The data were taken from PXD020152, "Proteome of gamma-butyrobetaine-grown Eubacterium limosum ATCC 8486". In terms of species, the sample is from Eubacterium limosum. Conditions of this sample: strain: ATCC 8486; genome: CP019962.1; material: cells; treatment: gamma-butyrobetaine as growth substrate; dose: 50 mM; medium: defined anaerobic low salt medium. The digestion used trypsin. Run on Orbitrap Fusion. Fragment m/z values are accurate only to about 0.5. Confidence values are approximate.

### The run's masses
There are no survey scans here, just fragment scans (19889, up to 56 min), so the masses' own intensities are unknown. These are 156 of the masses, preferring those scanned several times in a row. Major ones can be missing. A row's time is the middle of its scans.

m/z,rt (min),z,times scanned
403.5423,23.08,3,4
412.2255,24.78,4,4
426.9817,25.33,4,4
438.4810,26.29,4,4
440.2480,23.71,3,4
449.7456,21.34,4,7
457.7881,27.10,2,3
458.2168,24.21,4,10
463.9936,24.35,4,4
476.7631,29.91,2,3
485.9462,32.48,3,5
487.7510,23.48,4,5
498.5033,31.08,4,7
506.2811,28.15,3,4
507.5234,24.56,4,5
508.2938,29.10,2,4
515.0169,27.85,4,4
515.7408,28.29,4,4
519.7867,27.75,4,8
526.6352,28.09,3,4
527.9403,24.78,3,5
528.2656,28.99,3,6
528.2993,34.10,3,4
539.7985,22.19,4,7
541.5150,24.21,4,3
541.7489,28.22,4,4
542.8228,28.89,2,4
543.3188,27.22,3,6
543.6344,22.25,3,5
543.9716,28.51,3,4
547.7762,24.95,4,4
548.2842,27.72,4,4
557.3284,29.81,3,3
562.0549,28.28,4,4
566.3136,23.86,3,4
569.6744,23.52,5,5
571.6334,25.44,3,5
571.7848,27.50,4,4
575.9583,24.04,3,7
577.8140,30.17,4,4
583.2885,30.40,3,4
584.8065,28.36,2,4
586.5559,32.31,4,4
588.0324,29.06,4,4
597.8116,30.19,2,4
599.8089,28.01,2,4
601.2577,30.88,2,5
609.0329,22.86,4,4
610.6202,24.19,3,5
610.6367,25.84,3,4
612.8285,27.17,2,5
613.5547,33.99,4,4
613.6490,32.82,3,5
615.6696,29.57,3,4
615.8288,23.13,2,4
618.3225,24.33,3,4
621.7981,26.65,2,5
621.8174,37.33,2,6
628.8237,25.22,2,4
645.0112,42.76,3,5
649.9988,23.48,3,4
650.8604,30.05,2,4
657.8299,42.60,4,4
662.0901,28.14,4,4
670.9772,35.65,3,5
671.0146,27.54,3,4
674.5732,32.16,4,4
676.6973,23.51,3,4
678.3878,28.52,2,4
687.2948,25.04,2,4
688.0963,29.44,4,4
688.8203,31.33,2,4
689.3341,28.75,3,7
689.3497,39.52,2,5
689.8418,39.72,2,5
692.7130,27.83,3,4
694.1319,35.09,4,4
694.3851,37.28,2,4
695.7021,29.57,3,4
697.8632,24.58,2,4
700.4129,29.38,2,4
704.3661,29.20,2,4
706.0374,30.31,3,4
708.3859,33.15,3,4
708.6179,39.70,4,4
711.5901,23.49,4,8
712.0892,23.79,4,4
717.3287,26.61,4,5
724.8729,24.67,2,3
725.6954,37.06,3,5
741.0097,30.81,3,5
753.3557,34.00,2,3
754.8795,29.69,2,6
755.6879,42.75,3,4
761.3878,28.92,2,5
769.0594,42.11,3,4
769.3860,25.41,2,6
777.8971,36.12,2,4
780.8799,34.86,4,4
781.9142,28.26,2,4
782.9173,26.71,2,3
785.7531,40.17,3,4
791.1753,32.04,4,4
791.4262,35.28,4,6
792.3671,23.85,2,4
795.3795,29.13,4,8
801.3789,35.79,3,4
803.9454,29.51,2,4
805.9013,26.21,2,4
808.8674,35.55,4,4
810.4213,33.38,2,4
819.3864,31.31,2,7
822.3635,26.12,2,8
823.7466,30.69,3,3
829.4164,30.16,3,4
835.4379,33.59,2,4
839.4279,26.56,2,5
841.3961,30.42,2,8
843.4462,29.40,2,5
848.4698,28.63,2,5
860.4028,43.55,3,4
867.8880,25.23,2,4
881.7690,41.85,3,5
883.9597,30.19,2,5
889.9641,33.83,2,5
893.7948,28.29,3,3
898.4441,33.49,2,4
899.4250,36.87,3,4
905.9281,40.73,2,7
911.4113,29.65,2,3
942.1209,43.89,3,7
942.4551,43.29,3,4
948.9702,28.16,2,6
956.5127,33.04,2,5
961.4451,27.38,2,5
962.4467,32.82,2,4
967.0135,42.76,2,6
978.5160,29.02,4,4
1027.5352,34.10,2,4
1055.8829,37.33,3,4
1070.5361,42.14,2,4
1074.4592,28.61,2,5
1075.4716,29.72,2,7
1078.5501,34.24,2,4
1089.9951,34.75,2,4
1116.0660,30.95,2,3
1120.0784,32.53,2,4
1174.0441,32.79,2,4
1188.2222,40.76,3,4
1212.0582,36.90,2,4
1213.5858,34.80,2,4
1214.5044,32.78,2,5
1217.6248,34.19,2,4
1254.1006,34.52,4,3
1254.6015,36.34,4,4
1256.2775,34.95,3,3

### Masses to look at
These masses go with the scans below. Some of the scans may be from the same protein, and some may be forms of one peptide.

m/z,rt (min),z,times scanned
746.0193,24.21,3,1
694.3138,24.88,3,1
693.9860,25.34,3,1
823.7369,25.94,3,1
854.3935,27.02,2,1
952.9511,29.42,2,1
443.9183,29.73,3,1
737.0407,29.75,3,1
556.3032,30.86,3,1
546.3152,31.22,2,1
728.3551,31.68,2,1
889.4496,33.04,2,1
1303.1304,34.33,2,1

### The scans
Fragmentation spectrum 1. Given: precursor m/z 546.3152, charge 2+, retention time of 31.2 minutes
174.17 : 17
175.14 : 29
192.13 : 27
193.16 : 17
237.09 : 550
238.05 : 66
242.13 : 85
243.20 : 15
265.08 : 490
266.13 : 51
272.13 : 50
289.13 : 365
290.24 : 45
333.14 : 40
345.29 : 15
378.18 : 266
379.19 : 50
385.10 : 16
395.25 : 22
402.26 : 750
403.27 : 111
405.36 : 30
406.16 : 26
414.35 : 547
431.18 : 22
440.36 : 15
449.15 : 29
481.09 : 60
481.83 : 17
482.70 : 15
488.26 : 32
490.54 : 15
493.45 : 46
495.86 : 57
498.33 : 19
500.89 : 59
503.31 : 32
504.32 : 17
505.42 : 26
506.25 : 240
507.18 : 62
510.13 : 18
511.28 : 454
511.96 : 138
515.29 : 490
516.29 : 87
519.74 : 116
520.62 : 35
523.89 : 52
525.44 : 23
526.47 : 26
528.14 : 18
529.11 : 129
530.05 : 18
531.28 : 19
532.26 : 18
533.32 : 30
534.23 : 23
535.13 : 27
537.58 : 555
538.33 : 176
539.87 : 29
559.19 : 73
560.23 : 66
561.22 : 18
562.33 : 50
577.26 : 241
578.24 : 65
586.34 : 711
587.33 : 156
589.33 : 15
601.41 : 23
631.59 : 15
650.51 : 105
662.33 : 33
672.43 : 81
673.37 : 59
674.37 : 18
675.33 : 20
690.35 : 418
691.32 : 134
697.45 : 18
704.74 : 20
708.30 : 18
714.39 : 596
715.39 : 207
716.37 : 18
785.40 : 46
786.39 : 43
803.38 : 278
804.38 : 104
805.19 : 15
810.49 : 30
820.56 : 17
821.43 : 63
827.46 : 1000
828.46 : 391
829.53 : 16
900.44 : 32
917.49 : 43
Best hit: TYLQAILNR (prob. 99%)
From: Phosphate butyryltransferase (B2M23_11875, A0AAC9QV64)
Annotation:
| m/z | ion |
|---|---|
| 827.46 | y7 |
| 402.26 | y3 |
| 586.34 | y5 |
| 714.39 | y6 |
| 537.58 | p-18^2 |
| 237.09 | a2 |
| 414.35 | y7^2 |
| 515.29 | y4 |
| 265.08 | b2 |
| 690.35 | b6 |
| 828.46 | y7 13C |
| 289.13 | y2 |
| 803.38 | b7 |
| 378.18 | b3 |
| 577.26 | b5 |
| 506.25 | b4 |
| 715.39 | y6 13C |
| 587.33 | y5 13C |
| 691.32 | b6 13C |
| 403.27 | y3 13C |
| 804.38 | b7 13C |
| 516.29 | y4 13C |
| 672.43 | b6-18 |
| 559.19 | b5-18 |
| 578.24 | b5 13C |
| 507.18 | b4 13C |
| 272.13 | y2-17 |
| 379.19 | b3 13C |
| 785.40 | b7-18 |
| 917.49 | b8 |
| 662.33 | a6 |
| 488.26 | b4-18 |
| 900.44 | b8-17 |
| 810.49 | y7-17 |
| 175.14 | y1 |

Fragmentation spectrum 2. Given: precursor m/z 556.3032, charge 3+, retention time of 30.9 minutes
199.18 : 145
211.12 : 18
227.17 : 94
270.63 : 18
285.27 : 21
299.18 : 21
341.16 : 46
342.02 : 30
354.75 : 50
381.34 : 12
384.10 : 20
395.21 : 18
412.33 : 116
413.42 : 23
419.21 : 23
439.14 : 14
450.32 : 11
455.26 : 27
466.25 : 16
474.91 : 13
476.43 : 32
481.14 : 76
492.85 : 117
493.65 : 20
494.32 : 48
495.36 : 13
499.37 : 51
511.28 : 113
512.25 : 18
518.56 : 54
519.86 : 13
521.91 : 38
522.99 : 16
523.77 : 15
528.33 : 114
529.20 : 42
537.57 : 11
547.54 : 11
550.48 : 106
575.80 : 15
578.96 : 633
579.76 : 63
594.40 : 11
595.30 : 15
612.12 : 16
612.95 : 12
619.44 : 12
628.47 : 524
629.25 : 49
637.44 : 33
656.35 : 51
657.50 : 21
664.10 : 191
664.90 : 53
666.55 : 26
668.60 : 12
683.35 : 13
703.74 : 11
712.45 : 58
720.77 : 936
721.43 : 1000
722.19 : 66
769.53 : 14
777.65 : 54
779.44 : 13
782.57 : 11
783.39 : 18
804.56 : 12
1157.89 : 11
Best hit: LLNAVTAFEAPHLDR (prob. 99%)
From: Phosphate butyryltransferase (B2M23_11875, A0AAC9QV64)
Annotation:
| m/z | ion |
|---|---|
| 720.77 | y13^2 |
| 578.96 | y10^2 |
| 628.47 | y11^2 |
| 664.10 | y12^2 |
| 199.18 | a2 |
| 492.85 | y8^2 |
| 412.33 | b4 |
| 528.33 | y9^2 |
| 511.28 | b5 |
| 550.48 | p-18^3 |
| 227.17 | b2 |
| 481.14 | y13^3 |
| 777.65 | y14^2 |
| 354.75 | y6^2 |
| 494.32 | b5-17 |
| 341.16 | b3 |
| 637.44 | y5 |
| 413.42 | b4 13C |
| 512.25 | b5 13C |
| 495.36 | b5-17 13C |

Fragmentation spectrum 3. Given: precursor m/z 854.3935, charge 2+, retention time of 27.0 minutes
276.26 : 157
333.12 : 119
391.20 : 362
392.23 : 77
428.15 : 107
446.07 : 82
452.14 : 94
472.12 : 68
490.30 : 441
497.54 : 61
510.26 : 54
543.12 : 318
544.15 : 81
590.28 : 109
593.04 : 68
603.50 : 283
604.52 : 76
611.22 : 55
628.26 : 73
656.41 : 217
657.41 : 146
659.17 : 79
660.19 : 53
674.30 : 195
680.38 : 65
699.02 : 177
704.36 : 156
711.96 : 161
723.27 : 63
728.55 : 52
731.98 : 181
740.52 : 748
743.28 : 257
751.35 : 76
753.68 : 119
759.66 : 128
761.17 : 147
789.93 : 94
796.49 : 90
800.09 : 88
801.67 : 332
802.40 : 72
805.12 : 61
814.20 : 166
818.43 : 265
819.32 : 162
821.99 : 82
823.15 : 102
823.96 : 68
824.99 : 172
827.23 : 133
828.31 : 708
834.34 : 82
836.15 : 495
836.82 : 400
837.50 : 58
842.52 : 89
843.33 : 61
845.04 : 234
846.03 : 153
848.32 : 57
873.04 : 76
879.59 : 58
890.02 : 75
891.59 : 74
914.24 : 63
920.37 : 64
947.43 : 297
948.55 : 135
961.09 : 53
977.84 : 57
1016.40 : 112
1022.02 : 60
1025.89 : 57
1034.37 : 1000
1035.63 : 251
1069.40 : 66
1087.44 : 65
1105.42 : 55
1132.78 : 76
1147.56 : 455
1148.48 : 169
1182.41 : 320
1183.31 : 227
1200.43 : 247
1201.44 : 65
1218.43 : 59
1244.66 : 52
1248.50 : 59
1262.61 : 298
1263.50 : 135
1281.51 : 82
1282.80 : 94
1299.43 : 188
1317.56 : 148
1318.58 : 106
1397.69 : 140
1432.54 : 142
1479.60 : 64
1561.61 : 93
Best hit: EVGC(cam)DLSENTIVDEK (prob. 99%)
From: Phosphate butyryltransferase (B2M23_11875, A0AAC9QV64)
Annotation:
| m/z | ion |
|---|---|
| 1034.37 | y9 |
| 740.52 | y13^2 |
| 1147.56 | y10 |
| 490.30 | y4 |
| 391.20 | y3 |
| 543.12 | b5-18 |
| 1262.61 | y11 |
| 947.43 | y8 |
| 818.43 | y7 |
| 743.28 | b7-18 |
| 1200.43 | b11-18 |
| 674.30 | b6 |
| 1148.48 | y10 13C |
| 819.32 | y7 13C |
| 711.96 | y12^2 |
| 276.26 | y2 |
| 704.36 | y6 |
| 1317.56 | b12 |
| 761.17 | b7 |
| 1432.54 | b13 |
| 948.55 | y8 13C |
| 1263.50 | y11 13C |
| 428.15 | b4-18 |
| 1318.58 | b12 13C |
| 789.93 | y14^2 |
| 1561.61 | b14 |
| 446.07 | b4 |
| 544.15 | b5-18 13C |
| 392.23 | y3 13C |
| 1087.44 | b10-18 |
| 1479.60 | y13 |
| 1218.43 | b11 |
| 1105.42 | b10 |
| 1244.66 | y11-18 |

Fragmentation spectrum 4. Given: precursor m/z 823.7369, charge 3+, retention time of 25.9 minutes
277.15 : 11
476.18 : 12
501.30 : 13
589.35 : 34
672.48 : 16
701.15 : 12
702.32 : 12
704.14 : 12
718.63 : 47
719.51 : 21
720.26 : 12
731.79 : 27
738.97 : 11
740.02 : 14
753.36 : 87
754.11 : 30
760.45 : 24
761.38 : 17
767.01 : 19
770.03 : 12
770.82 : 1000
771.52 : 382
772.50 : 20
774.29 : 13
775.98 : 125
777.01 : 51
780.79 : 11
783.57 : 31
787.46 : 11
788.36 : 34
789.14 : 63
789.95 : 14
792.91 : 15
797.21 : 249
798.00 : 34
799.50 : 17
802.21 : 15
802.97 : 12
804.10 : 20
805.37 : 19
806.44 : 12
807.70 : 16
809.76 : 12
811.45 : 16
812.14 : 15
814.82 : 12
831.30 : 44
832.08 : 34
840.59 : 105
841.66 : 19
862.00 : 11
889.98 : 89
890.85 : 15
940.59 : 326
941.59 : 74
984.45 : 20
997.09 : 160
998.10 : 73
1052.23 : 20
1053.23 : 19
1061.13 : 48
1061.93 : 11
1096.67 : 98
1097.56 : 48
Best hit: LYAQITVEPGC(cam)SIGSHEHVNEK isolated at M+1 (prob. 90%)
From: Cupin domain-containing protein (PTZ04_04585, A0ABT5UKU0)
Annotation:
| m/z | ion |
|---|---|
| 771.52 | b7-18 |
| 940.59 | y17^2 |
| 997.09 | y18^2 |
| 775.98 | y14^2 |
| 840.59 | y15^2 |
| 1096.67 | y20^2 |
| 889.98 | y16^2 |
| 789.14 | b15^2 |
| 1061.13 | y19^2 |
| 589.35 | b5 |
| 772.50 | b7-18 13C |

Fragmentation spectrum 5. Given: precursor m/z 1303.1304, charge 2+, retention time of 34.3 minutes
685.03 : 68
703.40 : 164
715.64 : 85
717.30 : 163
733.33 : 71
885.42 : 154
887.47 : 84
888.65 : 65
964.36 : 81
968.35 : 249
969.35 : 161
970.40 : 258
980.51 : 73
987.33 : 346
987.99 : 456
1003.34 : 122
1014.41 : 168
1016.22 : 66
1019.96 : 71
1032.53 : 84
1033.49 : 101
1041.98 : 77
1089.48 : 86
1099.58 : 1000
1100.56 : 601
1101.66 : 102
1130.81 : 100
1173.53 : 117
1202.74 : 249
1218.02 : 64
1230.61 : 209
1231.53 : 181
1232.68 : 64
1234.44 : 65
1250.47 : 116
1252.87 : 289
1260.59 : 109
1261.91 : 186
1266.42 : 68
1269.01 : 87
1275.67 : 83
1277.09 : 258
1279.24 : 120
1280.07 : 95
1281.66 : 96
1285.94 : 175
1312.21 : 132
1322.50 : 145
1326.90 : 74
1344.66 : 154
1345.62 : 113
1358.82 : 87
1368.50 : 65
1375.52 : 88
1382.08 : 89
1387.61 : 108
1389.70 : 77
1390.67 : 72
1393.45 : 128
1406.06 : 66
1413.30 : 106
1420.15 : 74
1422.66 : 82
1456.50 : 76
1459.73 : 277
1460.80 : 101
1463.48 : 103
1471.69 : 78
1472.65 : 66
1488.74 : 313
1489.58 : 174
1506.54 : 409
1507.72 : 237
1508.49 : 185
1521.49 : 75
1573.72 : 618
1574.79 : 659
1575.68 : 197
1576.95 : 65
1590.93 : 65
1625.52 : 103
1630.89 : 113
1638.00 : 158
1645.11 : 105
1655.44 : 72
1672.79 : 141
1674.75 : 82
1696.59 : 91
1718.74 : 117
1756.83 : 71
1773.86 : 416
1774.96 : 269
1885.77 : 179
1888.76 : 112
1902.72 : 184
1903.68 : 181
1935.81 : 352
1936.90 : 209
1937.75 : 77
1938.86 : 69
Best hit: VSC(cam)VSAVETVNDNMPDGIDAAILSK (prob. 90%)
From: Phosphate butyryltransferase (B2M23_11875, A0AAC9QV64)
Annotation:
| m/z | ion |
|---|---|
| 1099.58 | y11 |
| 1574.79 | y15 13C |
| 1573.72 | y15 |
| 1100.56 | y11 13C |
| 1773.86 | y17 |
| 1506.54 | b14 |
| 1459.73 | y14 |
| 1774.96 | y17 13C |
| 1507.72 | b14 13C |
| 1230.61 | y12 |
| 1231.53 | y12 13C |
| 1014.41 | b10-18 |
| 703.40 | b7 |
| 717.30 | y7 |
| 1344.66 | y13 |
| 1672.79 | y16 |
| 1718.74 | b16 |
| 1345.62 | y13 13C |
| 1888.76 | b18 |
| 1460.80 | y14 13C |
| 1375.52 | b13 |
| 887.47 | y9 |
| 1032.53 | b10 |
| 1756.83 | y17-17 |

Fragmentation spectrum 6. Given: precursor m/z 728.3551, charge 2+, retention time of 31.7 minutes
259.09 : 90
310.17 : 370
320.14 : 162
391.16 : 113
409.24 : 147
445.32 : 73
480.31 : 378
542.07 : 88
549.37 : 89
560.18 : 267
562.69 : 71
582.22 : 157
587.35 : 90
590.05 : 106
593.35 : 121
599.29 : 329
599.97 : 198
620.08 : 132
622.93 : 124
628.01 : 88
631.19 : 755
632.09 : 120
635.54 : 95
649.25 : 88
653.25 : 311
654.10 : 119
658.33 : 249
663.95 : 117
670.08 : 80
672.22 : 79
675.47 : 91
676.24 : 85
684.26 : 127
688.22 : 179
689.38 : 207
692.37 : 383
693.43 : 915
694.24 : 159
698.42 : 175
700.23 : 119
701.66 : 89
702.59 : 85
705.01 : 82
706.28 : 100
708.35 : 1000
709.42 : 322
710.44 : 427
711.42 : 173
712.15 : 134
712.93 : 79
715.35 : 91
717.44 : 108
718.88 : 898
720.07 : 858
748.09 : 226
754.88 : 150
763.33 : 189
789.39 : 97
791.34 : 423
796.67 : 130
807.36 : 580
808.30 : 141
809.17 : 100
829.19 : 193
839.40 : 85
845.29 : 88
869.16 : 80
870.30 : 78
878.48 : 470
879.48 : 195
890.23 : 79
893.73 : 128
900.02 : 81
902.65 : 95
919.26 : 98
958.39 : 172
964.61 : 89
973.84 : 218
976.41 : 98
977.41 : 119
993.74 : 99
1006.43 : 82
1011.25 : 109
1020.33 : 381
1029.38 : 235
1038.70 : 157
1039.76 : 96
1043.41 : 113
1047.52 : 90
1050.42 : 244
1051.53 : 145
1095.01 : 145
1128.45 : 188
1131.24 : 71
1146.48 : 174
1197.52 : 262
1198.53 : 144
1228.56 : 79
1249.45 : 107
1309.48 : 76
Best hit: EEFGDAVDIAVYK (prob. 99%)
From: Uroporphyrinogen decarboxylase (B2M23_08135, A0AAC9QTG9)
Annotation:
| m/z | ion |
|---|---|
| 708.35 | y6 |
| 631.19 | b6-18 |
| 807.36 | y7 |
| 878.48 | y8 |
| 480.31 | y4 |
| 310.17 | y2 |
| 599.29 | y11^2 |
| 709.42 | y6 13C |
| 560.18 | b5-18 |
| 1197.52 | y11 |
| 1050.42 | y10 |
| 1029.38 | b10-18 |
| 879.48 | y8 13C |
| 1128.45 | b11-18 |
| 1146.48 | b11 |
| 958.39 | b9-18 |
| 409.24 | y3 |
| 1051.53 | y10 13C |
| 1198.53 | y11 13C |
| 808.30 | y7 13C |
| 593.35 | y5 |
| 632.09 | b6-18 13C |
| 663.95 | y12^2 |
| 391.16 | y3-18 |
| 976.41 | b9 |
| 789.39 | y7-18 |
| 1047.52 | b10 |
| 259.09 | b2 |
| 845.29 | b8-18 |
| 649.25 | b6 |

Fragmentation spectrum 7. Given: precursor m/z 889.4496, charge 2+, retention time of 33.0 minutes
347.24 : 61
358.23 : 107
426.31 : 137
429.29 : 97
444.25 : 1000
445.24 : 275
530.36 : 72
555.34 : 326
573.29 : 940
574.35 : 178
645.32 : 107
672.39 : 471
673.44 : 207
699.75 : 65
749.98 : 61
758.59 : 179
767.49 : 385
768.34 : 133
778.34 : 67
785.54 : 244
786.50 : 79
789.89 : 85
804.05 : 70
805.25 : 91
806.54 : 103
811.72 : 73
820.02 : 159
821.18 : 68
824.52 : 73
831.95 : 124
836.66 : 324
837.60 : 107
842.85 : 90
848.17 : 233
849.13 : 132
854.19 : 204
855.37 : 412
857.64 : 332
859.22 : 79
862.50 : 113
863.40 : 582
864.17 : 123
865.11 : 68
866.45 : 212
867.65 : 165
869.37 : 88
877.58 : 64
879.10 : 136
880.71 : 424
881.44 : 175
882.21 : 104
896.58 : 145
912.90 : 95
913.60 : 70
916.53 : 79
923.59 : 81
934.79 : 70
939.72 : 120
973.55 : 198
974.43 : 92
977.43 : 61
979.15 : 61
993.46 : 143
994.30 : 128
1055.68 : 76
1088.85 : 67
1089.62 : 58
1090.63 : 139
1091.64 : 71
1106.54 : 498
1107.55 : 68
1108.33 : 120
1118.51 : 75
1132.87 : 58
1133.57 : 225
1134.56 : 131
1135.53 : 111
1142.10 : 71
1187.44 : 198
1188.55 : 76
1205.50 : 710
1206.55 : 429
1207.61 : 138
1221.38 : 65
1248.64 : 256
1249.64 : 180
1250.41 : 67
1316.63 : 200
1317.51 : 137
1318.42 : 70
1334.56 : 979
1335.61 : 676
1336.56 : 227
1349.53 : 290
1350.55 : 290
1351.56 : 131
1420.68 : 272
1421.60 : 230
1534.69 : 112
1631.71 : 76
Best hit: MILATDC(cam)GMIVEPSLK (prob. 99%)
From: Phosphate butyryltransferase (B2M23_11875, A0AAC9QV64)
Annotation:
| m/z | ion |
|---|---|
| 444.25 | y4 |
| 1334.56 | b12 |
| 573.29 | y5 |
| 1205.50 | b11 |
| 1335.61 | b12 13C |
| 1106.54 | b10 |
| 672.39 | y6 |
| 1206.55 | b11 13C |
| 880.71 | p-18^2 |
| 767.49 | y14^2 or y7-18 |
| 555.34 | y5-18 |
| 1349.53 | y12 |
| 1350.55 | y12 13C |
| 445.24 | y4 13C |
| 1420.68 | y13 |
| 1248.64 | y11 |
| 785.54 | y7 |
| 1421.60 | y13 13C |
| 1133.57 | y10 |
| 673.44 | y6 13C |
| 1316.63 | b12-18 |
| 973.55 | y9 |
| 1249.64 | y11 13C |
| 574.35 | y5 13C |
| 993.46 | b9 |
| 1317.51 | b12-18 13C |
| 426.31 | y4-18 |
| 1134.56 | y10 13C |
| 862.50 | b8 |
| 645.32 | b6 |
| 358.23 | b3 |
| 429.29 | b4 |
| 974.43 | y9 13C |
| 805.25 | b7 |
| 786.50 | y7 13C |
| 916.53 | y8 |
| 1631.71 | b15 |
| 530.36 | b5 |
| 1107.55 | b10 13C |
| 347.24 | y3 |

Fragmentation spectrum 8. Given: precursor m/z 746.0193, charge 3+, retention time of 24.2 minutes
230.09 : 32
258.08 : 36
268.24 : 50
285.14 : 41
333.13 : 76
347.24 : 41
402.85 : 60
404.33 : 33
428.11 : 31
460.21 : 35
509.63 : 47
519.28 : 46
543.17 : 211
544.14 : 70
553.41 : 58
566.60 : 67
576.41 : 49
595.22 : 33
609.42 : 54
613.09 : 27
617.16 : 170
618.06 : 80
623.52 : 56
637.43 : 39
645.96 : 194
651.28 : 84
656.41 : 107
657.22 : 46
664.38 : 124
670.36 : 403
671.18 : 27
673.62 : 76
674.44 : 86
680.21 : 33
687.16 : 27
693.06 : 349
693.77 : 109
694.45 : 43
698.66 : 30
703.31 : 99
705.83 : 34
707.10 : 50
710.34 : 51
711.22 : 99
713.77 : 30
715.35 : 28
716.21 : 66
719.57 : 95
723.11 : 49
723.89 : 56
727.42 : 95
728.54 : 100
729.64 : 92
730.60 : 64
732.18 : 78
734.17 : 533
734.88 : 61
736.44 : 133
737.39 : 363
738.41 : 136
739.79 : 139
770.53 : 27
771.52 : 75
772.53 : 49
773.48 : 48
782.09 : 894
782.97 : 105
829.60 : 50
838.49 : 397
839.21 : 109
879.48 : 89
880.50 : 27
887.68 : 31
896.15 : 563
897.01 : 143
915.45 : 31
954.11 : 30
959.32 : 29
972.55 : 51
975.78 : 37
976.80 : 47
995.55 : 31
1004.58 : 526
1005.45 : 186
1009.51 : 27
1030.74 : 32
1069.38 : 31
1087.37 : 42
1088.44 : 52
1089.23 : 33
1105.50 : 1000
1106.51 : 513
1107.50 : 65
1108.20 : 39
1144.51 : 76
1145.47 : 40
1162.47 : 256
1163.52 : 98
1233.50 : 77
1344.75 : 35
Best hit: EVGC(cam)DLSENTIVDEKDEKR (prob. 99%)
From: Phosphate butyryltransferase (B2M23_11875, A0AAC9QV64)
Annotation:
| m/z | ion |
|---|---|
| 1105.50 | b10 |
| 782.09 | y13^2 |
| 896.15 | y15^2 |
| 1004.58 | y17^2 |
| 1106.51 | b10 13C |
| 670.36 | y17^3 |
| 838.49 | y14^2 |
| 543.17 | b5-18 |
| 617.16 | y10^2 |
| 656.41 | b6-18 |
| 703.31 | y18^3 |
| 651.28 | y16^3 |
| 544.14 | b5-18 13C |
| 657.22 | b6-18 13C |
| 258.08 | a3 |
| 428.11 | b4-18 |

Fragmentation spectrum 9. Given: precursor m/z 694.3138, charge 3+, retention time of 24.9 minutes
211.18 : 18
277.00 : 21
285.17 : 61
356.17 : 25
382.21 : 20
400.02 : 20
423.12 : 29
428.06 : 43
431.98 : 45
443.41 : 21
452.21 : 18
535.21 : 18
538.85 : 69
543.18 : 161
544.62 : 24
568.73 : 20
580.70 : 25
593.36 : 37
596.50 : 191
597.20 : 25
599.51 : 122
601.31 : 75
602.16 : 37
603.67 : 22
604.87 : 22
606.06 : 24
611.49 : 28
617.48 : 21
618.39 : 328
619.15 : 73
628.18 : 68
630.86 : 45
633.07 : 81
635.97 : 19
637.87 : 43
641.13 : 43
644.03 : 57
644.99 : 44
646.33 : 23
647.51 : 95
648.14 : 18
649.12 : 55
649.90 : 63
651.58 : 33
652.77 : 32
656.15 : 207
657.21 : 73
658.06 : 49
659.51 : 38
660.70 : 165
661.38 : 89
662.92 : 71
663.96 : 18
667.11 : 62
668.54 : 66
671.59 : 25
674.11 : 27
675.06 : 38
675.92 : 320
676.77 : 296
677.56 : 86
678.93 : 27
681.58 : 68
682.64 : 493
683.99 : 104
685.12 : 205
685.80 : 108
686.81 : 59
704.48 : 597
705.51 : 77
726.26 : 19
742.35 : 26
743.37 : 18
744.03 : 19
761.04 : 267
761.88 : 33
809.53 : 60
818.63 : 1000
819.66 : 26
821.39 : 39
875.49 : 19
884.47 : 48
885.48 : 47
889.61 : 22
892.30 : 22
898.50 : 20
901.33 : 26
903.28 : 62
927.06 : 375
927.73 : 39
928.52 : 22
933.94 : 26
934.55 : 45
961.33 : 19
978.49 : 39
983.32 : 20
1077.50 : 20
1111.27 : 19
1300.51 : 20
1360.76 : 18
Against scan 8, the neutral mass is about 155.12 Da lighter. Shifted by that mass, divided by the ion's charge: scan 8's y13^2 to 704.48 (y12^2 here), y14^2 to 761.04 (y13^2 here), y15^2 to 818.63 (y14^2 here), y16^3 to 599.51 (y15^3 here), y17^2 to 927.06 (y16^2 here).
Best hit: EVGC(cam)DLSEN(deam)TIVDEKDEK (prob. 85%)
From: Phosphate butyryltransferase (B2M23_11875, A0AAC9QV64)
Annotation:
| m/z | ion |
|---|---|
| 818.63 | y14^2 |
| 704.48 | y12^2 |
| 927.06 | y16^2 |
| 618.39 | y16^3 |
| 761.04 | y13^2 |
| 656.15 | b6-18 |
| 596.50 | y10^2 |
| 660.70 | y11^2 |
| 543.18 | b5-18 |
| 599.51 | y15^3 |
| 657.21 | b6-18 13C |
| 538.85 | y9^2 |
| 898.50 | y15^2 |

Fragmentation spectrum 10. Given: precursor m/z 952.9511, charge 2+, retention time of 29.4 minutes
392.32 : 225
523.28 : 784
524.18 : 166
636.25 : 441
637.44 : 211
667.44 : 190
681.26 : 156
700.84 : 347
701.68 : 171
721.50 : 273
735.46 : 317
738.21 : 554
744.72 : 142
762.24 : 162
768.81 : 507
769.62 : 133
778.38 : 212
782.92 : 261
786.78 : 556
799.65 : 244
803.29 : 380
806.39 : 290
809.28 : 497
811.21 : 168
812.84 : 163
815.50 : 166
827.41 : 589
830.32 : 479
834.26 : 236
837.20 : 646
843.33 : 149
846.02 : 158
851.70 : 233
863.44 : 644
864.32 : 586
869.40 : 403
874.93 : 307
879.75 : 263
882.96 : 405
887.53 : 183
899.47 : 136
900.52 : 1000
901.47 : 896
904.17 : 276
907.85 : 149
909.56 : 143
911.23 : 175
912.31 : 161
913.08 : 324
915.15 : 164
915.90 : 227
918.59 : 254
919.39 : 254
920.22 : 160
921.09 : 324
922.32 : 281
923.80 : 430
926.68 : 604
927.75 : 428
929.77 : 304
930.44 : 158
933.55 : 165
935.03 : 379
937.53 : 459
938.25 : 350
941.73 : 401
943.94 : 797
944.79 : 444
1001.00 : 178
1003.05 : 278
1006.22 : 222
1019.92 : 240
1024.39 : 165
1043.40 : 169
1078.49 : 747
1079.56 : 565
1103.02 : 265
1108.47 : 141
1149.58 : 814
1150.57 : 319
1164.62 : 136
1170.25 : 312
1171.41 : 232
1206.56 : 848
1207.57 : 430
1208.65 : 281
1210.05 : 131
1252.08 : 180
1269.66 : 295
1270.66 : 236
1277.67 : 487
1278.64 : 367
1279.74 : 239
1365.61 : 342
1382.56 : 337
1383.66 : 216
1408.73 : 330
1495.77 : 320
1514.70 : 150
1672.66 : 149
Best hit: TMTYMAGAQSGAVIMGTSK (prob. 99%)
From: Phosphate butyryltransferase (B2M23_11875, A0AAC9QV64)
Annotation:
| m/z | ion |
|---|---|
| 1206.56 | y13 |
| 1149.58 | y12 |
| 943.94 | p-18^2 |
| 523.28 | y5 |
| 1078.49 | y11 |
| 863.44 | y9 |
| 827.41 | b8 |
| 1079.56 | y11 13C |
| 738.21 | b7-18 |
| 809.28 | b8-18 |
| 1277.67 | y14 |
| 636.25 | y6 |
| 1207.57 | y13 13C |
| 1278.64 | y14 13C |
| 1382.56 | b14 |
| 1408.73 | y15 |
| 1150.57 | y12 13C |
| 735.46 | y7 |
| 1269.66 | b13 |
| 806.39 | y8 |
| 1270.66 | b13 13C |
| 392.32 | y4 |
| 1383.66 | b14 13C |
| 637.44 | y6 13C |
| 524.18 | y5 13C |
| 1024.39 | b10-18 |
| 681.26 | b6-18 |
| 1672.66 | y17 |

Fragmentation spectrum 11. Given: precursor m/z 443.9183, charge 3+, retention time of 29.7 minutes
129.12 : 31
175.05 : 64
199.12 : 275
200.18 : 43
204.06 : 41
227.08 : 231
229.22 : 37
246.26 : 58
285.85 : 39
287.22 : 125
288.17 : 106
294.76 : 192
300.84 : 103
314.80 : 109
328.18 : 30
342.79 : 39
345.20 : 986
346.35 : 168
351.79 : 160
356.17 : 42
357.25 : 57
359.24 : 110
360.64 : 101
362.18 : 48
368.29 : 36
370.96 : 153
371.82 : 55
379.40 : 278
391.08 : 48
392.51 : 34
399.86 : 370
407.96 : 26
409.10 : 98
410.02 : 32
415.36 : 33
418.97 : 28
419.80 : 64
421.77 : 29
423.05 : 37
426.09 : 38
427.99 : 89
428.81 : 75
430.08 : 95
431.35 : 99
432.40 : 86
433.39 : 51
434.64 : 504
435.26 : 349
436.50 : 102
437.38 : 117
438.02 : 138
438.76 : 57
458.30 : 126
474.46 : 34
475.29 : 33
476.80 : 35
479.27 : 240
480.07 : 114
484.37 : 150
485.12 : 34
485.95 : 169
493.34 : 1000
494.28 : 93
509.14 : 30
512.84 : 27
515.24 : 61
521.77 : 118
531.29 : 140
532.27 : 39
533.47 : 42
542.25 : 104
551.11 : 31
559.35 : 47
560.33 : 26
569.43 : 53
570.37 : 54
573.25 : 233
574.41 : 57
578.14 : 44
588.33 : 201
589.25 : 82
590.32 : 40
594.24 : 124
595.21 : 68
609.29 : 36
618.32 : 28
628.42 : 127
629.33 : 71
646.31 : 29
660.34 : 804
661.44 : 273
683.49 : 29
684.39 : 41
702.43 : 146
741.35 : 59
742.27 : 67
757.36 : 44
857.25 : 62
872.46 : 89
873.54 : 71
Best hit: KITDGLEDLGIR (prob. 99%)
From: Cobalamin-binding protein (B2M23_05770, A0AAC9W1W5)
Annotation:
| m/z | ion |
|---|---|
| 493.34 | b9^2 |
| 345.20 | y3 |
| 379.40 | b7^2 |
| 573.25 | y5 |
| 351.79 | y6^2 |
| 484.37 | b9-18^2 |
| 702.43 | y6 |
| 438.02 | p-18^3 |
| 628.42 | b6 |
| 458.30 | y4 or b4 |
| 287.22 | y5^2 |
| 521.77 | b10^2 |
| 314.80 | b6^2 |
| 288.17 | y2 |
| 872.46 | y8 or b8 |
| 175.05 | y1 |
| 515.24 | b5 |
| 574.41 | y5 13C |
| 757.36 | b7 |
| 328.18 | y3-17 |

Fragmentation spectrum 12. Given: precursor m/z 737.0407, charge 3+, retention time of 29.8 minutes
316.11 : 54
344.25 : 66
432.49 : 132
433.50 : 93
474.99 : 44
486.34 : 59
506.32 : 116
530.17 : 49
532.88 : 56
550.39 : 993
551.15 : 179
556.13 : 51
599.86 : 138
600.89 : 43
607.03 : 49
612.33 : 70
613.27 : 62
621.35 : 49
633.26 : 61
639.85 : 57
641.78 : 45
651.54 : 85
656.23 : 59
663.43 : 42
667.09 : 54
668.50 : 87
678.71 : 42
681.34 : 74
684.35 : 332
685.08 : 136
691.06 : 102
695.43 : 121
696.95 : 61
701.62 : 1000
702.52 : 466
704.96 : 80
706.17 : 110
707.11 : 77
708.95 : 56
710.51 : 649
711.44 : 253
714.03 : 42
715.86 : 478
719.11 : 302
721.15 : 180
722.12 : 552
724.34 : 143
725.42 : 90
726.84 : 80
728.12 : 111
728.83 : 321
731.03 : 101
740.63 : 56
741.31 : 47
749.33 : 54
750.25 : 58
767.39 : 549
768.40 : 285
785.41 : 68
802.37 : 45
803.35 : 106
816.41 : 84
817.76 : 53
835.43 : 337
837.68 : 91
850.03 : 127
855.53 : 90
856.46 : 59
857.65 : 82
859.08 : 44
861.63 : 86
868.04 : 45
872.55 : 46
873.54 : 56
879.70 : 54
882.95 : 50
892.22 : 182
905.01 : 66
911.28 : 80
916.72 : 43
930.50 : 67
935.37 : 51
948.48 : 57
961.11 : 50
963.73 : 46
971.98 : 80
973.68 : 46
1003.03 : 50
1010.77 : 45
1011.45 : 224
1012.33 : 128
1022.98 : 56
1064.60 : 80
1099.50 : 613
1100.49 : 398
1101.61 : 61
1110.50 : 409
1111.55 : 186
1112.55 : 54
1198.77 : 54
Best hit: HEQTDGVPFVPFSGVHAGSLK (prob. 99%)
From: Uroporphyrinogen decarboxylase (B2M23_08135, A0AAC9QTG9)
Annotation:
| m/z | ion |
|---|---|
| 550.39 | y11^2 |
| 1099.50 | y11 |
| 722.12 | y14^2 |
| 767.39 | b7 |
| 1110.50 | b10 |
| 1100.49 | y11 13C |
| 768.40 | y8 |
| 711.44 | y7 |
| 1011.45 | b9 |
| 1111.55 | b10 13C |
| 599.86 | y12^2 |
| 1012.33 | b9 13C |
| 506.32 | b9^2 |
| 731.03 | p-18^3 |
| 855.53 | y9 |
| 857.65 | y17^2 |
| 971.98 | y19^2 |
| 612.33 | y6 |
| 856.46 | y9 13C |
| 1198.77 | y12 |
| 749.33 | b7-18 |
| 868.04 | b16^2 |

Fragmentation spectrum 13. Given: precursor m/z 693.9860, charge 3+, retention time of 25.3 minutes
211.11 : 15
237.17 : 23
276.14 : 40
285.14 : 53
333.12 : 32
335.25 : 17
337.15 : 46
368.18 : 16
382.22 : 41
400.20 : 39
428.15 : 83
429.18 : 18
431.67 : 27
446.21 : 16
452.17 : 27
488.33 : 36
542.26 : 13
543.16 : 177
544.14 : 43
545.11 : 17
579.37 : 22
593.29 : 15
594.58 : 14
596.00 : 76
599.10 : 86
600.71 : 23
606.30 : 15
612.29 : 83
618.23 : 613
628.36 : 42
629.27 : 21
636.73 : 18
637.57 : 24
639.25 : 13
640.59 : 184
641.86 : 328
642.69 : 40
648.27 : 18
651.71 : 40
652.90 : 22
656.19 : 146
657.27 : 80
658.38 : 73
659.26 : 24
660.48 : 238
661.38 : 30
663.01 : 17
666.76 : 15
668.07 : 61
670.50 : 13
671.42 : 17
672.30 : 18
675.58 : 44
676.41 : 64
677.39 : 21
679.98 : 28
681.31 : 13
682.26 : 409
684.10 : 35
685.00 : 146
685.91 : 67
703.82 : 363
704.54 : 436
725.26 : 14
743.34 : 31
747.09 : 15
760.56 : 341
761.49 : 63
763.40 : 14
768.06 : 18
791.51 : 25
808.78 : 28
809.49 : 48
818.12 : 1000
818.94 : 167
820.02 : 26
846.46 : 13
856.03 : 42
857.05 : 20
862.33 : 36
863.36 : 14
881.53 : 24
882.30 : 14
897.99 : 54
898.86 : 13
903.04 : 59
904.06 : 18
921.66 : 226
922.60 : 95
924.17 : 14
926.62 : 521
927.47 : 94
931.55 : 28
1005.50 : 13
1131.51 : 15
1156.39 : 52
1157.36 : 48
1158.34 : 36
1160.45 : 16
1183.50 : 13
Relative to scan 9, the neutral mass is about 0.98 Da lighter. Recurring here: scan 9's y10^2, y11^2, y13^2, y15^3, y16^2 and y16^3.
Best hit: EVGC(cam)DLSENTIVDEKDEK (prob. 99%)
From: Phosphate butyryltransferase (B2M23_11875, A0AAC9QV64)
Annotation:
| m/z | ion |
|---|---|
| 818.12 | y14^2 |
| 618.23 | y16^3 |
| 926.62 | y16^2 |
| 703.82 | y12^2 |
| 760.56 | y13^2 |
| 660.48 | y11^2 |
| 543.16 | b5-18 |
| 656.19 | b6-18 |
| 599.10 | y15^3 |
| 612.29 | y16-18^3 or y16-17^3 |
| 428.15 | b4-18 |
| 657.27 | b6-18 13C |
| 596.00 | y10^2 |
| 903.04 | b16^2 |
| 897.99 | y15^2 |
| 544.14 | b5-18 13C |
| 276.14 | y2 |
| 743.34 | b7-18 |
| 429.18 | b4-18 13C |

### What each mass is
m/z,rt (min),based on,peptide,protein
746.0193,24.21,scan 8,EVGC(cam)DLSENTIVDEKDEKR,Phosphate butyryltransferase (A0AAC9QV64)
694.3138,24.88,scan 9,EVGC(cam)DLSEN(deam)TIVDEKDEK,Phosphate butyryltransferase (A0AAC9QV64)
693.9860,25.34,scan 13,EVGC(cam)DLSENTIVDEKDEK,Phosphate butyryltransferase (A0AAC9QV64)
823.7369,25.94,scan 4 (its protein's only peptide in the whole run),LYAQITVEPGC(cam)SIGSHEHVNEK isolated at M+1,Cupin domain-containing protein (A0ABT5UKU0) (rests on one peptide)
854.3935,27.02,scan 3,EVGC(cam)DLSENTIVDEK,Phosphate butyryltransferase (A0AAC9QV64)
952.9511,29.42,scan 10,TMTYMAGAQSGAVIMGTSK,Phosphate butyryltransferase (A0AAC9QV64)
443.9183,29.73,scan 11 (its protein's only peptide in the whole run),KITDGLEDLGIR,Cobalamin-binding protein (A0AAC9W1W5) (rests on one peptide)
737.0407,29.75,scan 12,HEQTDGVPFVPFSGVHAGSLK,Uroporphyrinogen decarboxylase (A0AAC9QTG9)
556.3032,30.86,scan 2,LLNAVTAFEAPHLDR,Phosphate butyryltransferase (A0AAC9QV64)
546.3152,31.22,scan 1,TYLQAILNR,Phosphate butyryltransferase (A0AAC9QV64)
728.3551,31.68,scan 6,EEFGDAVDIAVYK,Uroporphyrinogen decarboxylase (A0AAC9QTG9)
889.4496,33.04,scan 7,MILATDC(cam)GMIVEPSLK,Phosphate butyryltransferase (A0AAC9QV64)
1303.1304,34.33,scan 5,VSC(cam)VSAVETVNDNMPDGIDAAILSK,Phosphate butyryltransferase (A0AAC9QV64)

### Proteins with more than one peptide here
- Scans 1, 2, 3, 5, 7, 8, 9, 10 and 13: 8 peptides of Phosphate butyryltransferase (B2M23_11875, A0AAC9QV64). These scans cover residues 62-80, 106-114, 123-153, 176-200 and 257-275 of its 304 residues.
- Scans 6 and 12: 2 peptides of Uroporphyrinogen decarboxylase (B2M23_08135, A0AAC9QTG9). These scans cover residues 12-32 and 390-402 of its 449 residues.